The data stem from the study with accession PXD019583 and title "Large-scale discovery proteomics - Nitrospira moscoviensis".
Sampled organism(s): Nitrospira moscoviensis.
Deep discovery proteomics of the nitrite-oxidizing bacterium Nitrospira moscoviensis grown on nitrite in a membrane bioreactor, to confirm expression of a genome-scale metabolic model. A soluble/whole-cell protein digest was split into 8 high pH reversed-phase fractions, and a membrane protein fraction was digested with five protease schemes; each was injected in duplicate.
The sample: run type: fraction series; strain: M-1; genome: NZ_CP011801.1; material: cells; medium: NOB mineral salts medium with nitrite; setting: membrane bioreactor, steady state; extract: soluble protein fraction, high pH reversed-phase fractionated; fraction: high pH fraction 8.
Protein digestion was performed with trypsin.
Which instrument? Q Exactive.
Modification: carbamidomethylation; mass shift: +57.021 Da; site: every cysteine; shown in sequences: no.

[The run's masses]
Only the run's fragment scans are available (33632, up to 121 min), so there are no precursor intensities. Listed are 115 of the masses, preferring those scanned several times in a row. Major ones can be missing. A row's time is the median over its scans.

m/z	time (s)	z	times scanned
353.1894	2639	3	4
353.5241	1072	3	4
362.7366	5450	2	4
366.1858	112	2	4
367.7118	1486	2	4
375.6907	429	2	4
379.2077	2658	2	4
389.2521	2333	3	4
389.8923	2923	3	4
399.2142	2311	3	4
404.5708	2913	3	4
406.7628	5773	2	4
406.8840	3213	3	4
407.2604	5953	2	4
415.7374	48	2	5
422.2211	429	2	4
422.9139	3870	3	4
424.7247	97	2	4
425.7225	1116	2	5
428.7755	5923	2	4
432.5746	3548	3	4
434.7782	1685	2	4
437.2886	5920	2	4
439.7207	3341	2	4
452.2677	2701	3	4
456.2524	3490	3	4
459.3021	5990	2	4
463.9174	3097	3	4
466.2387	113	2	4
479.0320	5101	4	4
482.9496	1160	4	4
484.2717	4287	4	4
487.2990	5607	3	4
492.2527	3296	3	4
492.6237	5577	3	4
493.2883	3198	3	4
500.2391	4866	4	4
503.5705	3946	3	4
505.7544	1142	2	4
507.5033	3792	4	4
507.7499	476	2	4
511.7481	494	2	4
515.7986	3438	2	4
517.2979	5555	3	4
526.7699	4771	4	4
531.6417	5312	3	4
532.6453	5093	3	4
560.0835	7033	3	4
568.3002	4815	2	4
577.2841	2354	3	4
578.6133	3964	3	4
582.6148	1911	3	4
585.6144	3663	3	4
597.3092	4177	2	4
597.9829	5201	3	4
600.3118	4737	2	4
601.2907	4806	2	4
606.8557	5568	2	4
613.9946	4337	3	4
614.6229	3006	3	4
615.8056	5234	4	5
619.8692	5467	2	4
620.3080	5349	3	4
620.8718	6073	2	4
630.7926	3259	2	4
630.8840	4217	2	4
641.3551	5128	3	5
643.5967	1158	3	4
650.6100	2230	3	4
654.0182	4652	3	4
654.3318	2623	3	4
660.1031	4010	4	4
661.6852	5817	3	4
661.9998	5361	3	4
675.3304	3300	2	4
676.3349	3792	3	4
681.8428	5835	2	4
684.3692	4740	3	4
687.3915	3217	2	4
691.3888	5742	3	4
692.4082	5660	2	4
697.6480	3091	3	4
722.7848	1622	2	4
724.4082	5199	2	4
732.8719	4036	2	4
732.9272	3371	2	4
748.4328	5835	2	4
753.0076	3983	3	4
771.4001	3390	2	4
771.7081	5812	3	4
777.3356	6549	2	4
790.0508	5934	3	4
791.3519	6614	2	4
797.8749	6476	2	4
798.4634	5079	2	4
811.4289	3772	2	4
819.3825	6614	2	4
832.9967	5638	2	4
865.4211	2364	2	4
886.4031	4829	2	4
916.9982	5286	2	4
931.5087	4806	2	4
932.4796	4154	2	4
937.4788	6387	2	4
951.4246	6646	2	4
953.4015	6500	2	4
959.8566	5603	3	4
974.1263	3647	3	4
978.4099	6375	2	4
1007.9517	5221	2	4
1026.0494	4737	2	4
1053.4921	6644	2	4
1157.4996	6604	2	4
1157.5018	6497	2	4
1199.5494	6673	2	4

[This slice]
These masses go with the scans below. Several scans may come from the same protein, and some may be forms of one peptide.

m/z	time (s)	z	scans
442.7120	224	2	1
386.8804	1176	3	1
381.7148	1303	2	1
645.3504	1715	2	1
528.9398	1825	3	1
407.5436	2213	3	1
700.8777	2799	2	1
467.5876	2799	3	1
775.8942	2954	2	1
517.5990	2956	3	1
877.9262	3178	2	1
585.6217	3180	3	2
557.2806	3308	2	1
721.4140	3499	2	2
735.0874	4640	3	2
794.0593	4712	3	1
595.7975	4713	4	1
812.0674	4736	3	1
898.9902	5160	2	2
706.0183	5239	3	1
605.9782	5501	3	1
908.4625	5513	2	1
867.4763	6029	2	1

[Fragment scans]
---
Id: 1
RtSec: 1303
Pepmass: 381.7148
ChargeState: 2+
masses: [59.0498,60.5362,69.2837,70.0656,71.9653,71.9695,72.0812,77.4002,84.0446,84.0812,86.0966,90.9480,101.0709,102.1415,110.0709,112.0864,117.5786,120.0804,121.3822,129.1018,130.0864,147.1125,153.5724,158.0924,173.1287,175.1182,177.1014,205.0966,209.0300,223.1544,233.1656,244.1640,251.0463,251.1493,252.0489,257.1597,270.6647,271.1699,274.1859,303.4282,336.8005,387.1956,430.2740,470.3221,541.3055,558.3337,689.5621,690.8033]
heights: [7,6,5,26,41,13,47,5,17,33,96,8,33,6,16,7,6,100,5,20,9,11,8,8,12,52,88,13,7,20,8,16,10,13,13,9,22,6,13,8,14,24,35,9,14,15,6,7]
Assigned peaks:
120.0804 → immonium F
177.1014 → a2
175.1182 → y1
72.0812 → immonium V
430.2740 → y4
101.0709 → immonium Q
84.0446 → immonium Q-NH3
558.3337 → y5
541.3055 → y5-NH3
274.1859 → y2
205.0966 → b2
257.1597 → y2-NH3
158.0924 → y1-NH3
112.0864 → immonium R-NH3
Peptide: GFQGVVR, probability 0.95
Protein: Large ribosomal subunit protein uL3 (rplC, A0A0K2G9U3)

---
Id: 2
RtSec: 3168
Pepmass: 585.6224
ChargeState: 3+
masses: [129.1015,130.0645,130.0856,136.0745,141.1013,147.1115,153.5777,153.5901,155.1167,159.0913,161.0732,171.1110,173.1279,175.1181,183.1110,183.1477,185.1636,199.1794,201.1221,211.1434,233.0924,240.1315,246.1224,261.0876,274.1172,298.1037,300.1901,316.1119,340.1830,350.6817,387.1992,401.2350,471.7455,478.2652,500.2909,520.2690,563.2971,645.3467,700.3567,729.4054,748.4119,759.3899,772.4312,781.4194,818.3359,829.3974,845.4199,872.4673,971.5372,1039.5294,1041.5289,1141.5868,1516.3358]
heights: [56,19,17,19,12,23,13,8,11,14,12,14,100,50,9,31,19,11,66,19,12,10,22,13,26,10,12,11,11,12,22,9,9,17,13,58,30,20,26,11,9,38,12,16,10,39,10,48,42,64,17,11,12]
Assigned peaks:
1039.5294 → y9
520.2690 → y9 2+
175.1181 → y1
829.3974 → y7
563.2971 → y5
700.3567 → y6
171.1110 → b2
350.6817 → y6 2+
316.1119 → int. EEG
298.1037 → int. EEG-H2O
471.7455 → y8 2+
Peptide: LGMEEGVPIEHGMVTR, probability 0.90
Protein: Protein translocase subunit SecA (secA, A0A0K2G7Q5)

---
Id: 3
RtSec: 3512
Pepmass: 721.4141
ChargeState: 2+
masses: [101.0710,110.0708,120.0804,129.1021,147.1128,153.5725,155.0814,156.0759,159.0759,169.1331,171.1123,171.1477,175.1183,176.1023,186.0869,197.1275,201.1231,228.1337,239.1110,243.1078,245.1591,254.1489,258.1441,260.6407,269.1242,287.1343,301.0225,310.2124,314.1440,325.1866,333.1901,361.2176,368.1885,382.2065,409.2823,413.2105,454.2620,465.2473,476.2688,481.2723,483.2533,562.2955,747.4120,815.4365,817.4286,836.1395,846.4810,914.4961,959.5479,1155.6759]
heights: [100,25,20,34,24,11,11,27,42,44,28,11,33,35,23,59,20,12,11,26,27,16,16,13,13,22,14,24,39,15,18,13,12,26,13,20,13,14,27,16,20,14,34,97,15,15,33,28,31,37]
Assigned peaks:
101.0710 → immonium Q
159.0759 → b2
1155.6759 → y11
747.4120 → y7
129.1021 → y1-H2O
846.4810 → y8
476.2688 → y4
382.2065 → int. GQPV
147.1128 → y1
310.2124 → int. PVL
287.1343 → b3
483.2533 → b5
258.1441 → y2-H2O
325.1866 → int. QPV
465.2473 → b5-H2O
269.1242 → b3-H2O
Peptide: TGQPVLVGTISIEK, probability 0.99
Protein: Protein translocase subunit SecA (secA, A0A0K2G7Q5)

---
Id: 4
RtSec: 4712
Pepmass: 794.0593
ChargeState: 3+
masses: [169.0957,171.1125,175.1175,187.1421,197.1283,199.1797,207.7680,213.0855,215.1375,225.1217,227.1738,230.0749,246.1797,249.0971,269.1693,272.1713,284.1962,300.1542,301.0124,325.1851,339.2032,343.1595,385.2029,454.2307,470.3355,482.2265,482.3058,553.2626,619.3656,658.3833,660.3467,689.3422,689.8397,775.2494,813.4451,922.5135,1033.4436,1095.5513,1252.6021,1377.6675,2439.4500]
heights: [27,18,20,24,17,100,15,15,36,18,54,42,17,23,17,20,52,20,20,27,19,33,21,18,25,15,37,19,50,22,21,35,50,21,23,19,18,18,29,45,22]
Assigned peaks:
199.1797 → a2
227.1738 → b2
284.1962 → b3
619.3656 → y5
689.8397 → y12 2+ iso1
1377.6675 → y12
482.3058 → y4
689.3422 → y12 2+
343.1595 → int. DNL
1095.5513 → y9
246.1797 → y2
Peptide: LLGVDNLYDPANMDMVHHVVK, probability 0.90
Protein: Protein translocase subunit SecA (secA, A0A0K2G7Q5)

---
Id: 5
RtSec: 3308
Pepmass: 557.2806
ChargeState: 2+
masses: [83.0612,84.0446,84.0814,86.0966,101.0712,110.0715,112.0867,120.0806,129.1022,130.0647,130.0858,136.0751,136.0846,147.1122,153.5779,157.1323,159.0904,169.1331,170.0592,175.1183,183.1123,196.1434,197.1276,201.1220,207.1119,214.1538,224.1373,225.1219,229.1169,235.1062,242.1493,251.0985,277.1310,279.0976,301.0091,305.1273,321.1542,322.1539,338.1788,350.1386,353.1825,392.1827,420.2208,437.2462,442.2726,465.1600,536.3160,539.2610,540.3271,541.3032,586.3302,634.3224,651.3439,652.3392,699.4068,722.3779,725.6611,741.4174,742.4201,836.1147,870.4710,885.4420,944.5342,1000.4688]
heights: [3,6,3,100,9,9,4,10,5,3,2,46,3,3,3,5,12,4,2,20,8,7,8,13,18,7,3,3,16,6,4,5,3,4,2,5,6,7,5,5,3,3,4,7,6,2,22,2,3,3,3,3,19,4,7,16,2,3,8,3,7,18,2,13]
Assigned peaks:
86.0966 → immonium L/I
136.0751 → immonium Y
536.3160 → y4
175.1183 → y1
651.3439 → y5
885.4420 → y7
207.1119 → int. YA-CO
722.3779 → y6
229.1169 → b2
1000.4688 → y8
201.1220 → a2
437.2462 → y3
321.1542 → y2-NH3
235.1062 → int. YA
338.1788 → y2
112.0867 → immonium R-NH3
420.2208 → y3-NH3
279.0976 → int. DY
392.1827 → b3
353.1825 → y6-NH3 2+
634.3224 → y5-NH3
465.1600 → int. DYAD
Peptide: IDYADVVYR, probability 0.99
Protein: Protein translocase subunit SecA (secA, A0A0K2G7Q5)

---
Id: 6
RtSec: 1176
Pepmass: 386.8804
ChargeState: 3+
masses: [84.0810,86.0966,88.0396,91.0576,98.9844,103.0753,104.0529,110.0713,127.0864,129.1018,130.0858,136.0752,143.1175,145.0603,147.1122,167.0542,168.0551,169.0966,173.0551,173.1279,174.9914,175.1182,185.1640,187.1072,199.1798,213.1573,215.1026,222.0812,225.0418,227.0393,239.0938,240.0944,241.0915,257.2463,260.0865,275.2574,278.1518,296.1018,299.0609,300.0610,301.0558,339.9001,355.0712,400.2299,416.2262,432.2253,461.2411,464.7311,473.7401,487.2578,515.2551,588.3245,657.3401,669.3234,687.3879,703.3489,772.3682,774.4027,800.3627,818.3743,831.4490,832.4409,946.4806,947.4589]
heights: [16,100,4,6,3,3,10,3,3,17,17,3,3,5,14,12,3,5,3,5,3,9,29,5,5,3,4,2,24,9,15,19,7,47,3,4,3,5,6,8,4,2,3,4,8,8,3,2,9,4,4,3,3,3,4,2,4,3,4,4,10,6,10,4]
Assigned peaks:
86.0966 → immonium L/I
185.1640 → a2
129.1018 → y1-H2O
130.0858 → y1-NH3
84.0810 → immonium K-NH3
147.1122 → y1
946.4806 → y9
104.0529 → immonium M
831.4490 → y8
473.7401 → y9 2+
416.2262 → y8 2+
432.2253 → y4
187.1072 → int. SV
145.0603 → int. GS
169.0966 → int. SV-H2O
687.3879 → y6
215.1026 → int. VD
88.0396 → immonium D
400.2299 → int. GSVR
588.3245 → y5
278.1518 → y2
173.0551 → int. DG
213.1573 → b2
260.0865 → int. DGS
464.7311 → y9-H2O 2+
Peptide: IVDGSVRPGMK, probability 0.99
Protein: Elongation factor 4 (lepA, A0A0K2GGF0)

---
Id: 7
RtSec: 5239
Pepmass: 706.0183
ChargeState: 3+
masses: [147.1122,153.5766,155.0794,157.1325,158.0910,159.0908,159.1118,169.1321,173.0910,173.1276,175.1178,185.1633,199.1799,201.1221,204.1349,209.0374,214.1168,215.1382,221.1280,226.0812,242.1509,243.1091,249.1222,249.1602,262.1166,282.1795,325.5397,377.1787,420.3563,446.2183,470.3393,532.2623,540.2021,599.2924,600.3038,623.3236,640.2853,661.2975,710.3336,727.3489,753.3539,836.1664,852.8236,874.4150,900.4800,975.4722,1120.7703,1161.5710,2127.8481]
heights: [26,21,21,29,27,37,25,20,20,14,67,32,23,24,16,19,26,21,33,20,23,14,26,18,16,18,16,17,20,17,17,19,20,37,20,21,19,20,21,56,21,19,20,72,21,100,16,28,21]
Assigned peaks:
975.4722 → y7
874.4150 → y6
175.1178 → y1
727.3489 → y5
599.2924 → y4
157.1325 → a2
1161.5710 → y9
158.0910 → y1-NH3
753.3539 → b7-H2O
710.3336 → y5-NH3
377.1787 → int. TFQ
Peptide: IANENQTLASVTFQNYFR, probability 0.90
Protein: Protein translocase subunit SecA (secA, A0A0K2G7Q5)

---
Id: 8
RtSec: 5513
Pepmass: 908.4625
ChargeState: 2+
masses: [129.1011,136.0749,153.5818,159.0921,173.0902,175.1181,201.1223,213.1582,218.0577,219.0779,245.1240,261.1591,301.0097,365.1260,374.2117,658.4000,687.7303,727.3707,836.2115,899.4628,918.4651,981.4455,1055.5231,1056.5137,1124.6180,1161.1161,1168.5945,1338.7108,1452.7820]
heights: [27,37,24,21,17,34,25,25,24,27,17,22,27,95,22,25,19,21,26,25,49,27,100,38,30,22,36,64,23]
Assigned peaks:
1055.5231 → y8
365.1260 → b3
1338.7108 → y11
918.4651 → y7
175.1181 → y1
899.4628 → prec-H2O 2+
218.0577 → b2
261.1591 → int. FL
Peptide: CGFLGLLHMEIIQER, probability 0.99
Protein: Elongation factor 4 (lepA, A0A0K2GGF0)

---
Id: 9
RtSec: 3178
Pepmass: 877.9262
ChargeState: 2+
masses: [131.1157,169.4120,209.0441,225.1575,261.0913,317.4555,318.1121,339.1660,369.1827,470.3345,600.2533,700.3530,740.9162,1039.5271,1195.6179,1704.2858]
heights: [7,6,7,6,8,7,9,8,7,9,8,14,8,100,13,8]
Assigned peaks:
1039.5271 → y9
700.3530 → y6
1195.6179 → y11
318.1121 → int. GME
261.0913 → int. ME
Peptide: LGMEEGVPIEHGMVTR, probability 0.60
Protein: Protein translocase subunit SecA (secA, A0A0K2G7Q5), if the peptide is right

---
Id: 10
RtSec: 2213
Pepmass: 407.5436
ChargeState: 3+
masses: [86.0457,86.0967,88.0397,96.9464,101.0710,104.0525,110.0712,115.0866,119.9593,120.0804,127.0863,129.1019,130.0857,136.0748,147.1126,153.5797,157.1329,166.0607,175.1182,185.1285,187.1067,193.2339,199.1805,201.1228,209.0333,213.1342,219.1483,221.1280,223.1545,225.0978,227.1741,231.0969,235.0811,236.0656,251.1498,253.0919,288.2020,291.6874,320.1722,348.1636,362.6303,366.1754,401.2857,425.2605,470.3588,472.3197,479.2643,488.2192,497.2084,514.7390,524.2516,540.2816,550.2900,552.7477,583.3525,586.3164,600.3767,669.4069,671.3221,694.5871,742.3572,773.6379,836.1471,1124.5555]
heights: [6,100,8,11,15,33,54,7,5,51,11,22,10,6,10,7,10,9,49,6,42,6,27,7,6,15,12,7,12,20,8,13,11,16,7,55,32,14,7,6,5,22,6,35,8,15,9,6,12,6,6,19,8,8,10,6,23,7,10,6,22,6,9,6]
Assigned peaks:
86.0967 → immonium L/I
253.0919 → b2
110.0712 → immonium H
175.1182 → y1
425.2605 → y3
104.0525 → immonium M
288.2020 → y2
199.1805 → int. LL-CO
366.1754 → b3
742.3572 → y6
225.0978 → a2
540.2816 → y4
213.1342 → y3 2+
223.1545 → int. HL-CO
235.0811 → b2-H2O
671.3221 → y5
157.1329 → int. LA-CO
479.2643 → b4
227.1741 → int. LL
88.0397 → a1
550.2900 → b5
251.1498 → int. HL
185.1285 → int. LA
348.1636 → b3-H2O
Peptide: DHLLAMDHLR, probability 0.99
Protein: Protein translocase subunit SecA (secA, A0A0K2G7Q5)

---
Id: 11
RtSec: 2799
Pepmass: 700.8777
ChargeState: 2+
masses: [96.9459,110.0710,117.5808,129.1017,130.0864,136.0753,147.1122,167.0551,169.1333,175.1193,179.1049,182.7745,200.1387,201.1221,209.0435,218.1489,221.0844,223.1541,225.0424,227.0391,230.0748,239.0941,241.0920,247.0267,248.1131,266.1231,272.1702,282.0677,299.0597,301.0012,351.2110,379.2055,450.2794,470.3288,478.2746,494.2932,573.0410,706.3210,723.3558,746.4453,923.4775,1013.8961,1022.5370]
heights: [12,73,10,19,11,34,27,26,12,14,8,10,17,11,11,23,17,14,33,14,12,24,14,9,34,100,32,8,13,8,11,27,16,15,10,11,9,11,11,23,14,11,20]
Assigned peaks:
266.1231 → b3
110.0710 → immonium H
248.1131 → b3-H2O
136.0753 → immonium Y
379.2055 → b4
147.1122 → y1
218.1489 → y2
1022.5370 → y9
129.1017 → y1-H2O
200.1387 → y2-H2O
450.2794 → a5
923.4775 → y8
230.0748 → int. ND
723.3558 → y6
351.2110 → a4
494.2932 → y4
201.1221 → y2-NH3
130.0864 → y1-NH3
478.2746 → b5
Peptide: GAHLVTVNDYLAK, probability 0.99
Protein: Protein translocase subunit SecA (secA, A0A0K2G7Q5)

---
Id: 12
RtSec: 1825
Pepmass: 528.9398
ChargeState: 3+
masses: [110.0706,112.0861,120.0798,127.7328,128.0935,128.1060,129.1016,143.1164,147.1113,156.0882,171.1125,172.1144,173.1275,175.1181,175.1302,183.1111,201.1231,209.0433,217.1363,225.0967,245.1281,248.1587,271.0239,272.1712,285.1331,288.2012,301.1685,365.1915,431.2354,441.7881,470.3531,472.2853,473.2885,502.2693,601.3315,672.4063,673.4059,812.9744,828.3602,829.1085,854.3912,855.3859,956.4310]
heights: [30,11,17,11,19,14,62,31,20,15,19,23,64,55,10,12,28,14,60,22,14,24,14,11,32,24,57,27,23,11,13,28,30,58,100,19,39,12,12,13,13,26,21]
Assigned peaks:
601.3315 → y6
502.2693 → y5
301.1685 → y6 2+
175.1181 → y1
285.1331 → b2
110.0706 → immonium H
431.2354 → y4
120.0798 → immonium F
112.0861 → immonium R-NH3
Peptide: FHEKEAEIVAQAGR, probability 0.90
Protein: Protein translocase subunit SecA (secA, A0A0K2G7Q5)

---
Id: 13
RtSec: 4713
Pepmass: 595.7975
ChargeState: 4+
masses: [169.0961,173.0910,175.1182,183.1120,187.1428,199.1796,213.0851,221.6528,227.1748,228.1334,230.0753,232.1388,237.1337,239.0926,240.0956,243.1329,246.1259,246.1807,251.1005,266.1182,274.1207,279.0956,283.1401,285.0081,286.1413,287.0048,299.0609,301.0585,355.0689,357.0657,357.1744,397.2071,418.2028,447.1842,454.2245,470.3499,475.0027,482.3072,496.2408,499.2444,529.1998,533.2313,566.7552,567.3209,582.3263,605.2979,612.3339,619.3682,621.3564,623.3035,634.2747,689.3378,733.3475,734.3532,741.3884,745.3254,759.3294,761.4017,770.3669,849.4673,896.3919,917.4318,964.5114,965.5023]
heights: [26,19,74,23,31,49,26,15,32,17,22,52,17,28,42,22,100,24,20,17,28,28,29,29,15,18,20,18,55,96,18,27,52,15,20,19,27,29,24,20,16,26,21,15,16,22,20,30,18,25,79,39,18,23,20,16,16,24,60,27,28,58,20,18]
Same neutral mass as scan 4, in a different charge state and at about the same time. Shared peaks include scan 4's b2, y2, y4, y5 and y12 2+.
Assigned peaks:
199.1796 → a2
689.3378 → y12 2+
227.1748 → b2
619.3682 → y5
482.3072 → y4
849.4673 → y7
246.1807 → y2
605.2979 → y10 2+
964.5114 → y8
612.3339 → b6
Peptide: LLGVDNLYDPANMDMVHHVVK, probability 0.90
Protein: Protein translocase subunit SecA (secA, A0A0K2G7Q5)

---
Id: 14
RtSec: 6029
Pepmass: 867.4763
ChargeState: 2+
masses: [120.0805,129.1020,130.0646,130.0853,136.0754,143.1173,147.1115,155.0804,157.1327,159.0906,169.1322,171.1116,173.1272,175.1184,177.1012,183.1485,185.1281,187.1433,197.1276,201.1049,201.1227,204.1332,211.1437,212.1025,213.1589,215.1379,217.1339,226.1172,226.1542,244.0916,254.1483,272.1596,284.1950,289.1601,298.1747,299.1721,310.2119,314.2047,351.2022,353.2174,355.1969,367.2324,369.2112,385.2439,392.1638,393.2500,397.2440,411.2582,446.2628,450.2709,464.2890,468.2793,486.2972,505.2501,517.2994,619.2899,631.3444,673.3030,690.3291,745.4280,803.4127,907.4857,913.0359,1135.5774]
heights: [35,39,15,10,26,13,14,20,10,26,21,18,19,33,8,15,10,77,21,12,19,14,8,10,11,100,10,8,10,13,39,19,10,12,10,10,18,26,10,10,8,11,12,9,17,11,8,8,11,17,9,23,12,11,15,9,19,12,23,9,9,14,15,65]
Assigned peaks:
215.1379 → b2
187.1433 → a2
1135.5774 → y10
129.1020 → y1-H2O
254.1483 → int. VAT-H2O
136.0754 → immonium Y
314.2047 → b3
468.2793 → b5-H2O
690.3291 → int. PMYLNA
197.1276 → b2-H2O
631.3444 → y6
272.1596 → int. VAT
171.1116 → int. VA
392.1638 → int. PMY
183.1485 → int. LP-CO
517.2994 → y5
147.1115 → y1
907.4857 → y8
204.1332 → y2
143.1173 → int. VA-CO
486.2972 → b5
446.2628 → y4
367.2324 → b4-H2O
505.2501 → int. LPMY
213.1589 → int. LV
299.1721 → int. LNA
130.0853 → y1-NH3
185.1281 → int. AL
284.1950 → int. LVA
157.1327 → int. AL-CO
619.2899 → int. PMYLN
385.2439 → b4
211.1437 → int. LP
Peptide: TLVATLPMYLNALEGK, probability 0.99
Protein: Protein translocase subunit SecA (secA, A0A0K2G7Q5)

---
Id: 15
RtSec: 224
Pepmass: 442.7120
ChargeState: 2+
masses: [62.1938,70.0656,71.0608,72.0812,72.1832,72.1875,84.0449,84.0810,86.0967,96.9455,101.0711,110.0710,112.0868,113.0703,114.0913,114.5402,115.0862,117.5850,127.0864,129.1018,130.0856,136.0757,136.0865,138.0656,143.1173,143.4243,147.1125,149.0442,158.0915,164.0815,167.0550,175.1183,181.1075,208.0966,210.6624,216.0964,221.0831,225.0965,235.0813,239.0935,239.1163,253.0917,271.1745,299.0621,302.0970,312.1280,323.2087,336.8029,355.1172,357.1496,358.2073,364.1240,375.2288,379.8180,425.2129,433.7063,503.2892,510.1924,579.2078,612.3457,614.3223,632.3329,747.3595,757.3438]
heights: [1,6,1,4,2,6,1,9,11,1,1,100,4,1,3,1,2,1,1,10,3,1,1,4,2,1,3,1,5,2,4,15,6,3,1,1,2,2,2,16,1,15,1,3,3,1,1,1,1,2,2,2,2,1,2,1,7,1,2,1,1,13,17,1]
Assigned peaks:
110.0710 → immonium H
747.3595 → y7
253.0917 → b2
175.1183 → y1
632.3329 → y6
86.0967 → immonium L/I
503.2892 → y5
158.0915 → y1-NH3
112.0868 → immonium R-NH3
302.0970 → int. DEG
364.1240 → b3-H2O
235.0813 → b2-H2O
358.2073 → y3-NH3
375.2288 → y3
225.0965 → a2
579.2078 → b6-H2O
614.3223 → y6-H2O
433.7063 → prec-H2O 2+
271.1745 → y2-NH3
84.0449 → immonium E-H2O
510.1924 → b5
216.0964 → int. GAS
Peptide: HDEGASLR, probability 0.99
Protein: Protein translocase subunit SecA (secA, A0A0K2G7Q5)

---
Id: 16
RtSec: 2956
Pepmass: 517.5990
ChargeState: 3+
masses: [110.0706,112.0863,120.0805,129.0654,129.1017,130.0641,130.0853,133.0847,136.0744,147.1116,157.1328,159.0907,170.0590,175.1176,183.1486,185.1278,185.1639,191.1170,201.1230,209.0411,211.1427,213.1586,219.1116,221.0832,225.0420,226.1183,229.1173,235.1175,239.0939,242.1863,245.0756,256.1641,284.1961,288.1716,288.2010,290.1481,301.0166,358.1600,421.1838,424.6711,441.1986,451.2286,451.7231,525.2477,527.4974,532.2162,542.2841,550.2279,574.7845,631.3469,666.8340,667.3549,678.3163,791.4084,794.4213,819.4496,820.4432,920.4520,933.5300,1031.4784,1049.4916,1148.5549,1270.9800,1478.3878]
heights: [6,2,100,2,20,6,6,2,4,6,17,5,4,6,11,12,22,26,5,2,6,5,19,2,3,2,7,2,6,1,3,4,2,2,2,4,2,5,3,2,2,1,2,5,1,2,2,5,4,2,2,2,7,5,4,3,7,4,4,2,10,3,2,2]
Assigned peaks:
120.0805 → immonium F
191.1170 → a2
185.1639 → int. IV-CO
129.1017 → y1-H2O
219.1116 → b2
157.1328 → int. AI-CO
185.1278 → int. AI
1049.4916 → y8
678.3163 → y5
229.1173 → int. VE
130.0853 → y1-NH3
147.1116 → y1
213.1586 → int. IV
550.2279 → y4
201.1230 → int. VE-CO
358.1600 → int. VEE
525.2477 → y8 2+
791.4084 → y6
920.4520 → y7
256.1641 → int. AAI
290.1481 → b3
574.7845 → y9 2+
1148.5549 → y9
421.1838 → y3
1031.4784 → y8-H2O
532.2162 → y4-H2O
284.1961 → int. AIV
451.7231 → y7-H2O 2+
631.3469 → b6
666.8340 → y11 2+
242.1863 → int. IK
Peptide: FAAIVEEIKECNK, probability 0.99
Protein: Protein translocase subunit SecA (secA, A0A0K2G7Q5)

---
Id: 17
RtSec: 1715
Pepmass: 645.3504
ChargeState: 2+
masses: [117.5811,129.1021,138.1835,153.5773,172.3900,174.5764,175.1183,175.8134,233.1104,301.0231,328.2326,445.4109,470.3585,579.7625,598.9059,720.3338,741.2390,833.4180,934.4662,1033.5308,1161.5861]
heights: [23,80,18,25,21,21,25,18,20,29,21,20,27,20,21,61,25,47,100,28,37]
Assigned peaks:
934.4662 → y9
720.3338 → y7
833.4180 → y8
1161.5861 → y12
1033.5308 → y10
175.1183 → y1
Peptide: KGAVTIATNMAGR, probability 0.99
Protein: Protein translocase subunit SecA (secA, A0A0K2G7Q5)

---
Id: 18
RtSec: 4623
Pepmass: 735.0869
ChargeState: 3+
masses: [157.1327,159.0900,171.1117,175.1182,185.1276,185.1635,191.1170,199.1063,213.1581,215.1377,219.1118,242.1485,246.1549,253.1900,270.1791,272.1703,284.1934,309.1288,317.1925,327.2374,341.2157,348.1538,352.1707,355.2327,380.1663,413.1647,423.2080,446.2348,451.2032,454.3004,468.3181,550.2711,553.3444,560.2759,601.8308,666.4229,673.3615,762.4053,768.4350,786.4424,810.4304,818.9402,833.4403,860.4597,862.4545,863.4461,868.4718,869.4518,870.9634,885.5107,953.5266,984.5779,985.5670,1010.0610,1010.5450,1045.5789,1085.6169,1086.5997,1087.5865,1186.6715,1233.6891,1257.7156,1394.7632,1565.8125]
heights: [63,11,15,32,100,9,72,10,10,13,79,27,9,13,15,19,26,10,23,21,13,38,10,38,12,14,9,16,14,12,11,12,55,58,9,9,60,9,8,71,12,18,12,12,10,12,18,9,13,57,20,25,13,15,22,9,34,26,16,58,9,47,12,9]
Assigned peaks:
185.1276 → b2
786.4424 → y7
157.1327 → a2
673.3615 → y6
560.2759 → y5
1186.6715 → y11
885.5107 → y8
1257.7156 → y12
355.2327 → b4
1085.6169 → y10
175.1182 → y1
242.1485 → int. ALG
284.1934 → int. LGL
984.5779 → y9
317.1925 → y3
327.2374 → a4
953.5266 → y19 2+
868.4718 → y17 2+
818.9402 → y16 2+
446.2348 → y4
1010.0610 → y20 2+
270.1791 → int. GLV
171.1117 → int. LG
341.2157 → int. LLN
810.4304 → y16-NH3 2+
380.1663 → int. AGNH
1394.7632 → y13
468.3181 → b5
213.1581 → int. LV
309.1288 → int. GNH
185.1635 → int. LV-CO
601.8308 → b13-NH3 2+
1565.8125 → y15
246.1549 → y2
1045.5789 → y21 2+
768.4350 → y7-H2O
Peptide: IALGLVAGNHATTVVLLNEAAR, probability 0.99
Protein: Uncharacterized protein (NITMOv2_4865, A0A0K2GJV2)

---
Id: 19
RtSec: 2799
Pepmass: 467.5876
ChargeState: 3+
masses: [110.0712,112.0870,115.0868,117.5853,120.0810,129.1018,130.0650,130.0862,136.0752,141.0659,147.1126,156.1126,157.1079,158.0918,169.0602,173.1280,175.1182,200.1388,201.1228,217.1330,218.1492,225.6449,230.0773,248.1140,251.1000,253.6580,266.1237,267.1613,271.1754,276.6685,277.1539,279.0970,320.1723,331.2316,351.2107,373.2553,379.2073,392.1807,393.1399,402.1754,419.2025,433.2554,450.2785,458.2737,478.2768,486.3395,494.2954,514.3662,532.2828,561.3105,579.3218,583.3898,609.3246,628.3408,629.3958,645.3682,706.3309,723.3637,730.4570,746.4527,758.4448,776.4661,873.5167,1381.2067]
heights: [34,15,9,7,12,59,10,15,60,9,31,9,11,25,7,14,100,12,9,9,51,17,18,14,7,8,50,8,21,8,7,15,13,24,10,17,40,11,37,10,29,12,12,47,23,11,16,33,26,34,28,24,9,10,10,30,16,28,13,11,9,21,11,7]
The same neutral mass as scan 11, at another charge and at about the same time. The peaks in common include scan 11's b3, b4, b5, y1, y2, y4 and y6.
Assigned peaks:
136.0752 → immonium Y
129.1018 → y1-H2O
218.1492 → y2
266.1237 → b3
379.2073 → b4
393.1399 → int. NDY
110.0712 → immonium H
561.3105 → b6-H2O
147.1126 → y1
723.3637 → y6
579.3218 → b6
331.2316 → y3
478.2768 → b5
494.2954 → y4
706.3309 → y6-NH3
130.0862 → y1-NH3
248.1140 → b3-H2O
450.2785 → a5
200.1388 → y2-H2O
392.1807 → int. DYL
628.3408 → y11-NH3 2+
351.2107 → a4
201.1228 → y2-NH3
609.3246 → y5
Peptide: GAHLVTVNDYLAK, probability 0.99
Protein: Protein translocase subunit SecA (secA, A0A0K2G7Q5)
Probable co-eluting peptide: ANDDLKYPLVVR/3 at m/z 468.26, with y1 175.1182, y3 373.2553, y4 486.3395, y5 583.3898, y6 746.4527

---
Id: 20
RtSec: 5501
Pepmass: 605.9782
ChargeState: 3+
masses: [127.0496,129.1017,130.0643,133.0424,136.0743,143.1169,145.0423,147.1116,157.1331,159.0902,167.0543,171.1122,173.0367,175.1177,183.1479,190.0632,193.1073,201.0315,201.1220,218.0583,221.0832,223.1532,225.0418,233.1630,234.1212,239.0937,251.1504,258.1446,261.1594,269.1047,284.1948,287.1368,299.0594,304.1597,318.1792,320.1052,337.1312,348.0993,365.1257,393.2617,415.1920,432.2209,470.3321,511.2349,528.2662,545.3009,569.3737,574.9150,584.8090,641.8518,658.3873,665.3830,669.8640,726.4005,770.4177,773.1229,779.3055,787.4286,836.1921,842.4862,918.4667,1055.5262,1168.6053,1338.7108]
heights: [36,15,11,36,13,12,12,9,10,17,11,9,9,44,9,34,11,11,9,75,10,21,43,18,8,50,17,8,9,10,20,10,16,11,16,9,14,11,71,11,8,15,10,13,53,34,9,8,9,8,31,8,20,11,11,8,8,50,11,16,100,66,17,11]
The same neutral mass as scan 8, at another charge and at about the same time. Shared peaks include that scan's b2, b3, y1, y7, y8 and y11.
Assigned peaks:
918.4667 → y7
218.0583 → b2
365.1257 → b3
1055.5262 → y8
528.2662 → y8 2+
787.4286 → y6
175.1177 → y1
133.0424 → a1
190.0632 → a2
545.3009 → y4
658.3873 → y5
223.1532 → int. LH-CO
284.1948 → int. LGL
669.8640 → y11 2+
233.1630 → int. FL-CO
1168.6053 → y9
251.1504 → int. LH
318.1792 → int. GFL
432.2209 → y3
337.1312 → a3
143.1169 → int. LG-CO
1338.7108 → y11
726.4005 → y12 2+
304.1597 → y2
269.1047 → int. HM
287.1368 → y2-NH3
261.1594 → int. FL
584.8090 → y9 2+
171.1122 → int. LG
415.1920 → y3-NH3
Peptide: CGFLGLLHMEIIQER, probability 0.99
Protein: Elongation factor 4 (lepA, A0A0K2GGF0)

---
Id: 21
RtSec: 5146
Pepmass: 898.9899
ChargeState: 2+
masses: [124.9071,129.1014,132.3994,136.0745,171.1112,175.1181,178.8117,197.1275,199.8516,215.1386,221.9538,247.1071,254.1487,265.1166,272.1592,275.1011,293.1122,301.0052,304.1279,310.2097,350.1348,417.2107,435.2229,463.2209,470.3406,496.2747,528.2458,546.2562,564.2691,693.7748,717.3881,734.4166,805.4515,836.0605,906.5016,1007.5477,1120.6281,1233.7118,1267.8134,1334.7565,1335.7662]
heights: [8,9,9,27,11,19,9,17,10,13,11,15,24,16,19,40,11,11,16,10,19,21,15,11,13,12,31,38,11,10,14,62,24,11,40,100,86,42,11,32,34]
Assigned peaks:
1007.5477 → y9
1120.6281 → y10
734.4166 → y6
1233.7118 → y11
275.1011 → b2-H2O
906.5016 → y8
546.2562 → b5-H2O
1335.7662 → y12 iso1
1334.7565 → y12
136.0745 → immonium Y
805.4515 → y7
254.1487 → int. GLT-H2O
175.1181 → y1
272.1592 → int. GLT
350.1348 → b3
197.1275 → int. LT-H2O
265.1166 → a2
435.2229 → a4
717.3881 → y6-NH3
215.1386 → int. LT
171.1112 → int. GL
293.1122 → b2
463.2209 → b4
564.2691 → b5
Peptide: EYGLTLITTAPTVVYR, probability 0.99
Protein: Elongation factor 4 (lepA, A0A0K2GGF0)

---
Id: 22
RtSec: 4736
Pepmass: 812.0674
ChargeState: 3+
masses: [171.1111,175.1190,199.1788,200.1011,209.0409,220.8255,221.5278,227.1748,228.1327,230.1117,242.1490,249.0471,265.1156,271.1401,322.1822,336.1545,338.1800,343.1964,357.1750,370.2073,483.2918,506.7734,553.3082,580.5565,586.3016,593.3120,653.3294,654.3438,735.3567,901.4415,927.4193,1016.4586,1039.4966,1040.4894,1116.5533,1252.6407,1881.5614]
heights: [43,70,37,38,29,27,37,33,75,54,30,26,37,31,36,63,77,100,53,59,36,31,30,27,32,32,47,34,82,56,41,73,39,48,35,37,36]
Assigned peaks:
1016.4586 → y8
175.1190 → y1
336.1545 → b3
901.4415 → y7
653.3294 → y5
265.1156 → b2
586.3016 → b5
Peptide: TYALHLIDTPGHVDFTYEVSR, probability 0.90
Protein: Elongation factor 4 (lepA, A0A0K2GGF0)

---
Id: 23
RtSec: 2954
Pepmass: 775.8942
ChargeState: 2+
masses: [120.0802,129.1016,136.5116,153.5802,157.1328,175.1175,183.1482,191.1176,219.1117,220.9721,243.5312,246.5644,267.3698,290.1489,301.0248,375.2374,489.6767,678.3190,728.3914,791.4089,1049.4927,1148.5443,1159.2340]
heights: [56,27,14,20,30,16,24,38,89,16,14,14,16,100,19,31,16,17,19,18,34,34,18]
The same neutral mass as scan 16, at another charge and at about the same time. Recurring here: scan 16's b2, b3, y5, y6, y8 and y9.
Assigned peaks:
290.1489 → b3
219.1117 → b2
120.0802 → immonium F
191.1176 → a2
1049.4927 → y8
1148.5443 → y9
129.1016 → y1-H2O
791.4089 → y6
678.3190 → y5
Peptide: FAAIVEEIKECNK, probability 0.99
Protein: Protein translocase subunit SecA (secA, A0A0K2G7Q5)

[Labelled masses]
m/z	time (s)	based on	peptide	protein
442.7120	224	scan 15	HDEGASLR	secA
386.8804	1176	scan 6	IVDGSVRPGMK	lepA
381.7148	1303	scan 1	GFQGVVR	rplC
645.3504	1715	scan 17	KGAVTIATNMAGR	secA
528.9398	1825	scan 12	FHEKEAEIVAQAGR	secA
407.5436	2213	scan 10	DHLLAMDHLR	secA
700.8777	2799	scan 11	GAHLVTVNDYLAK	secA
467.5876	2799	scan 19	GAHLVTVNDYLAK	secA
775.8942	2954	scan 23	FAAIVEEIKECNK	secA
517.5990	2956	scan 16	FAAIVEEIKECNK	secA
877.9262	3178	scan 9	LGMEEGVPIEHGMVTR (uncertain)	secA, if the peptide is right
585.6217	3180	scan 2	LGMEEGVPIEHGMVTR	secA
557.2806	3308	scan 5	IDYADVVYR	secA
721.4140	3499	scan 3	TGQPVLVGTISIEK	secA
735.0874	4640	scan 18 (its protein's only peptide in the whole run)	IALGLVAGNHATTVVLLNEAAR	Uncharacterized protein (A0A0K2GJV2) (rests on one peptide)
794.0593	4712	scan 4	LLGVDNLYDPANMDMVHHVVK	secA
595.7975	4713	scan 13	LLGVDNLYDPANMDMVHHVVK	secA
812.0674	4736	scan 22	TYALHLIDTPGHVDFTYEVSR	lepA
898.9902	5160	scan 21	EYGLTLITTAPTVVYR	lepA
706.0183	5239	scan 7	IANENQTLASVTFQNYFR	secA
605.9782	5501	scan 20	CGFLGLLHMEIIQER	lepA
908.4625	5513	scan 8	CGFLGLLHMEIIQER	lepA
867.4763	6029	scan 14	TLVATLPMYLNALEGK	secA

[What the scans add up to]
- Scans 2, 3, 4, 5, 7, 10, 11, 12, 13, 14, 15, 16, 17, 19 and 23: 12 peptides of Protein translocase subunit SecA (secA, A0A0K2G7Q5). These scans cover residues 109-137, 293-313, 366-383, 422-430, 436-462, 484-510, 619-634, 732-739 and 788-797 of its 907 residues. Scan 9 may belong here too.
- Scans 6, 8, 20, 21 and 22: 4 peptides of Elongation factor 4 (lepA, A0A0K2GGF0). These scans cover residues 71-91, 213-223, 341-355 and 359-374 of its 599 residues.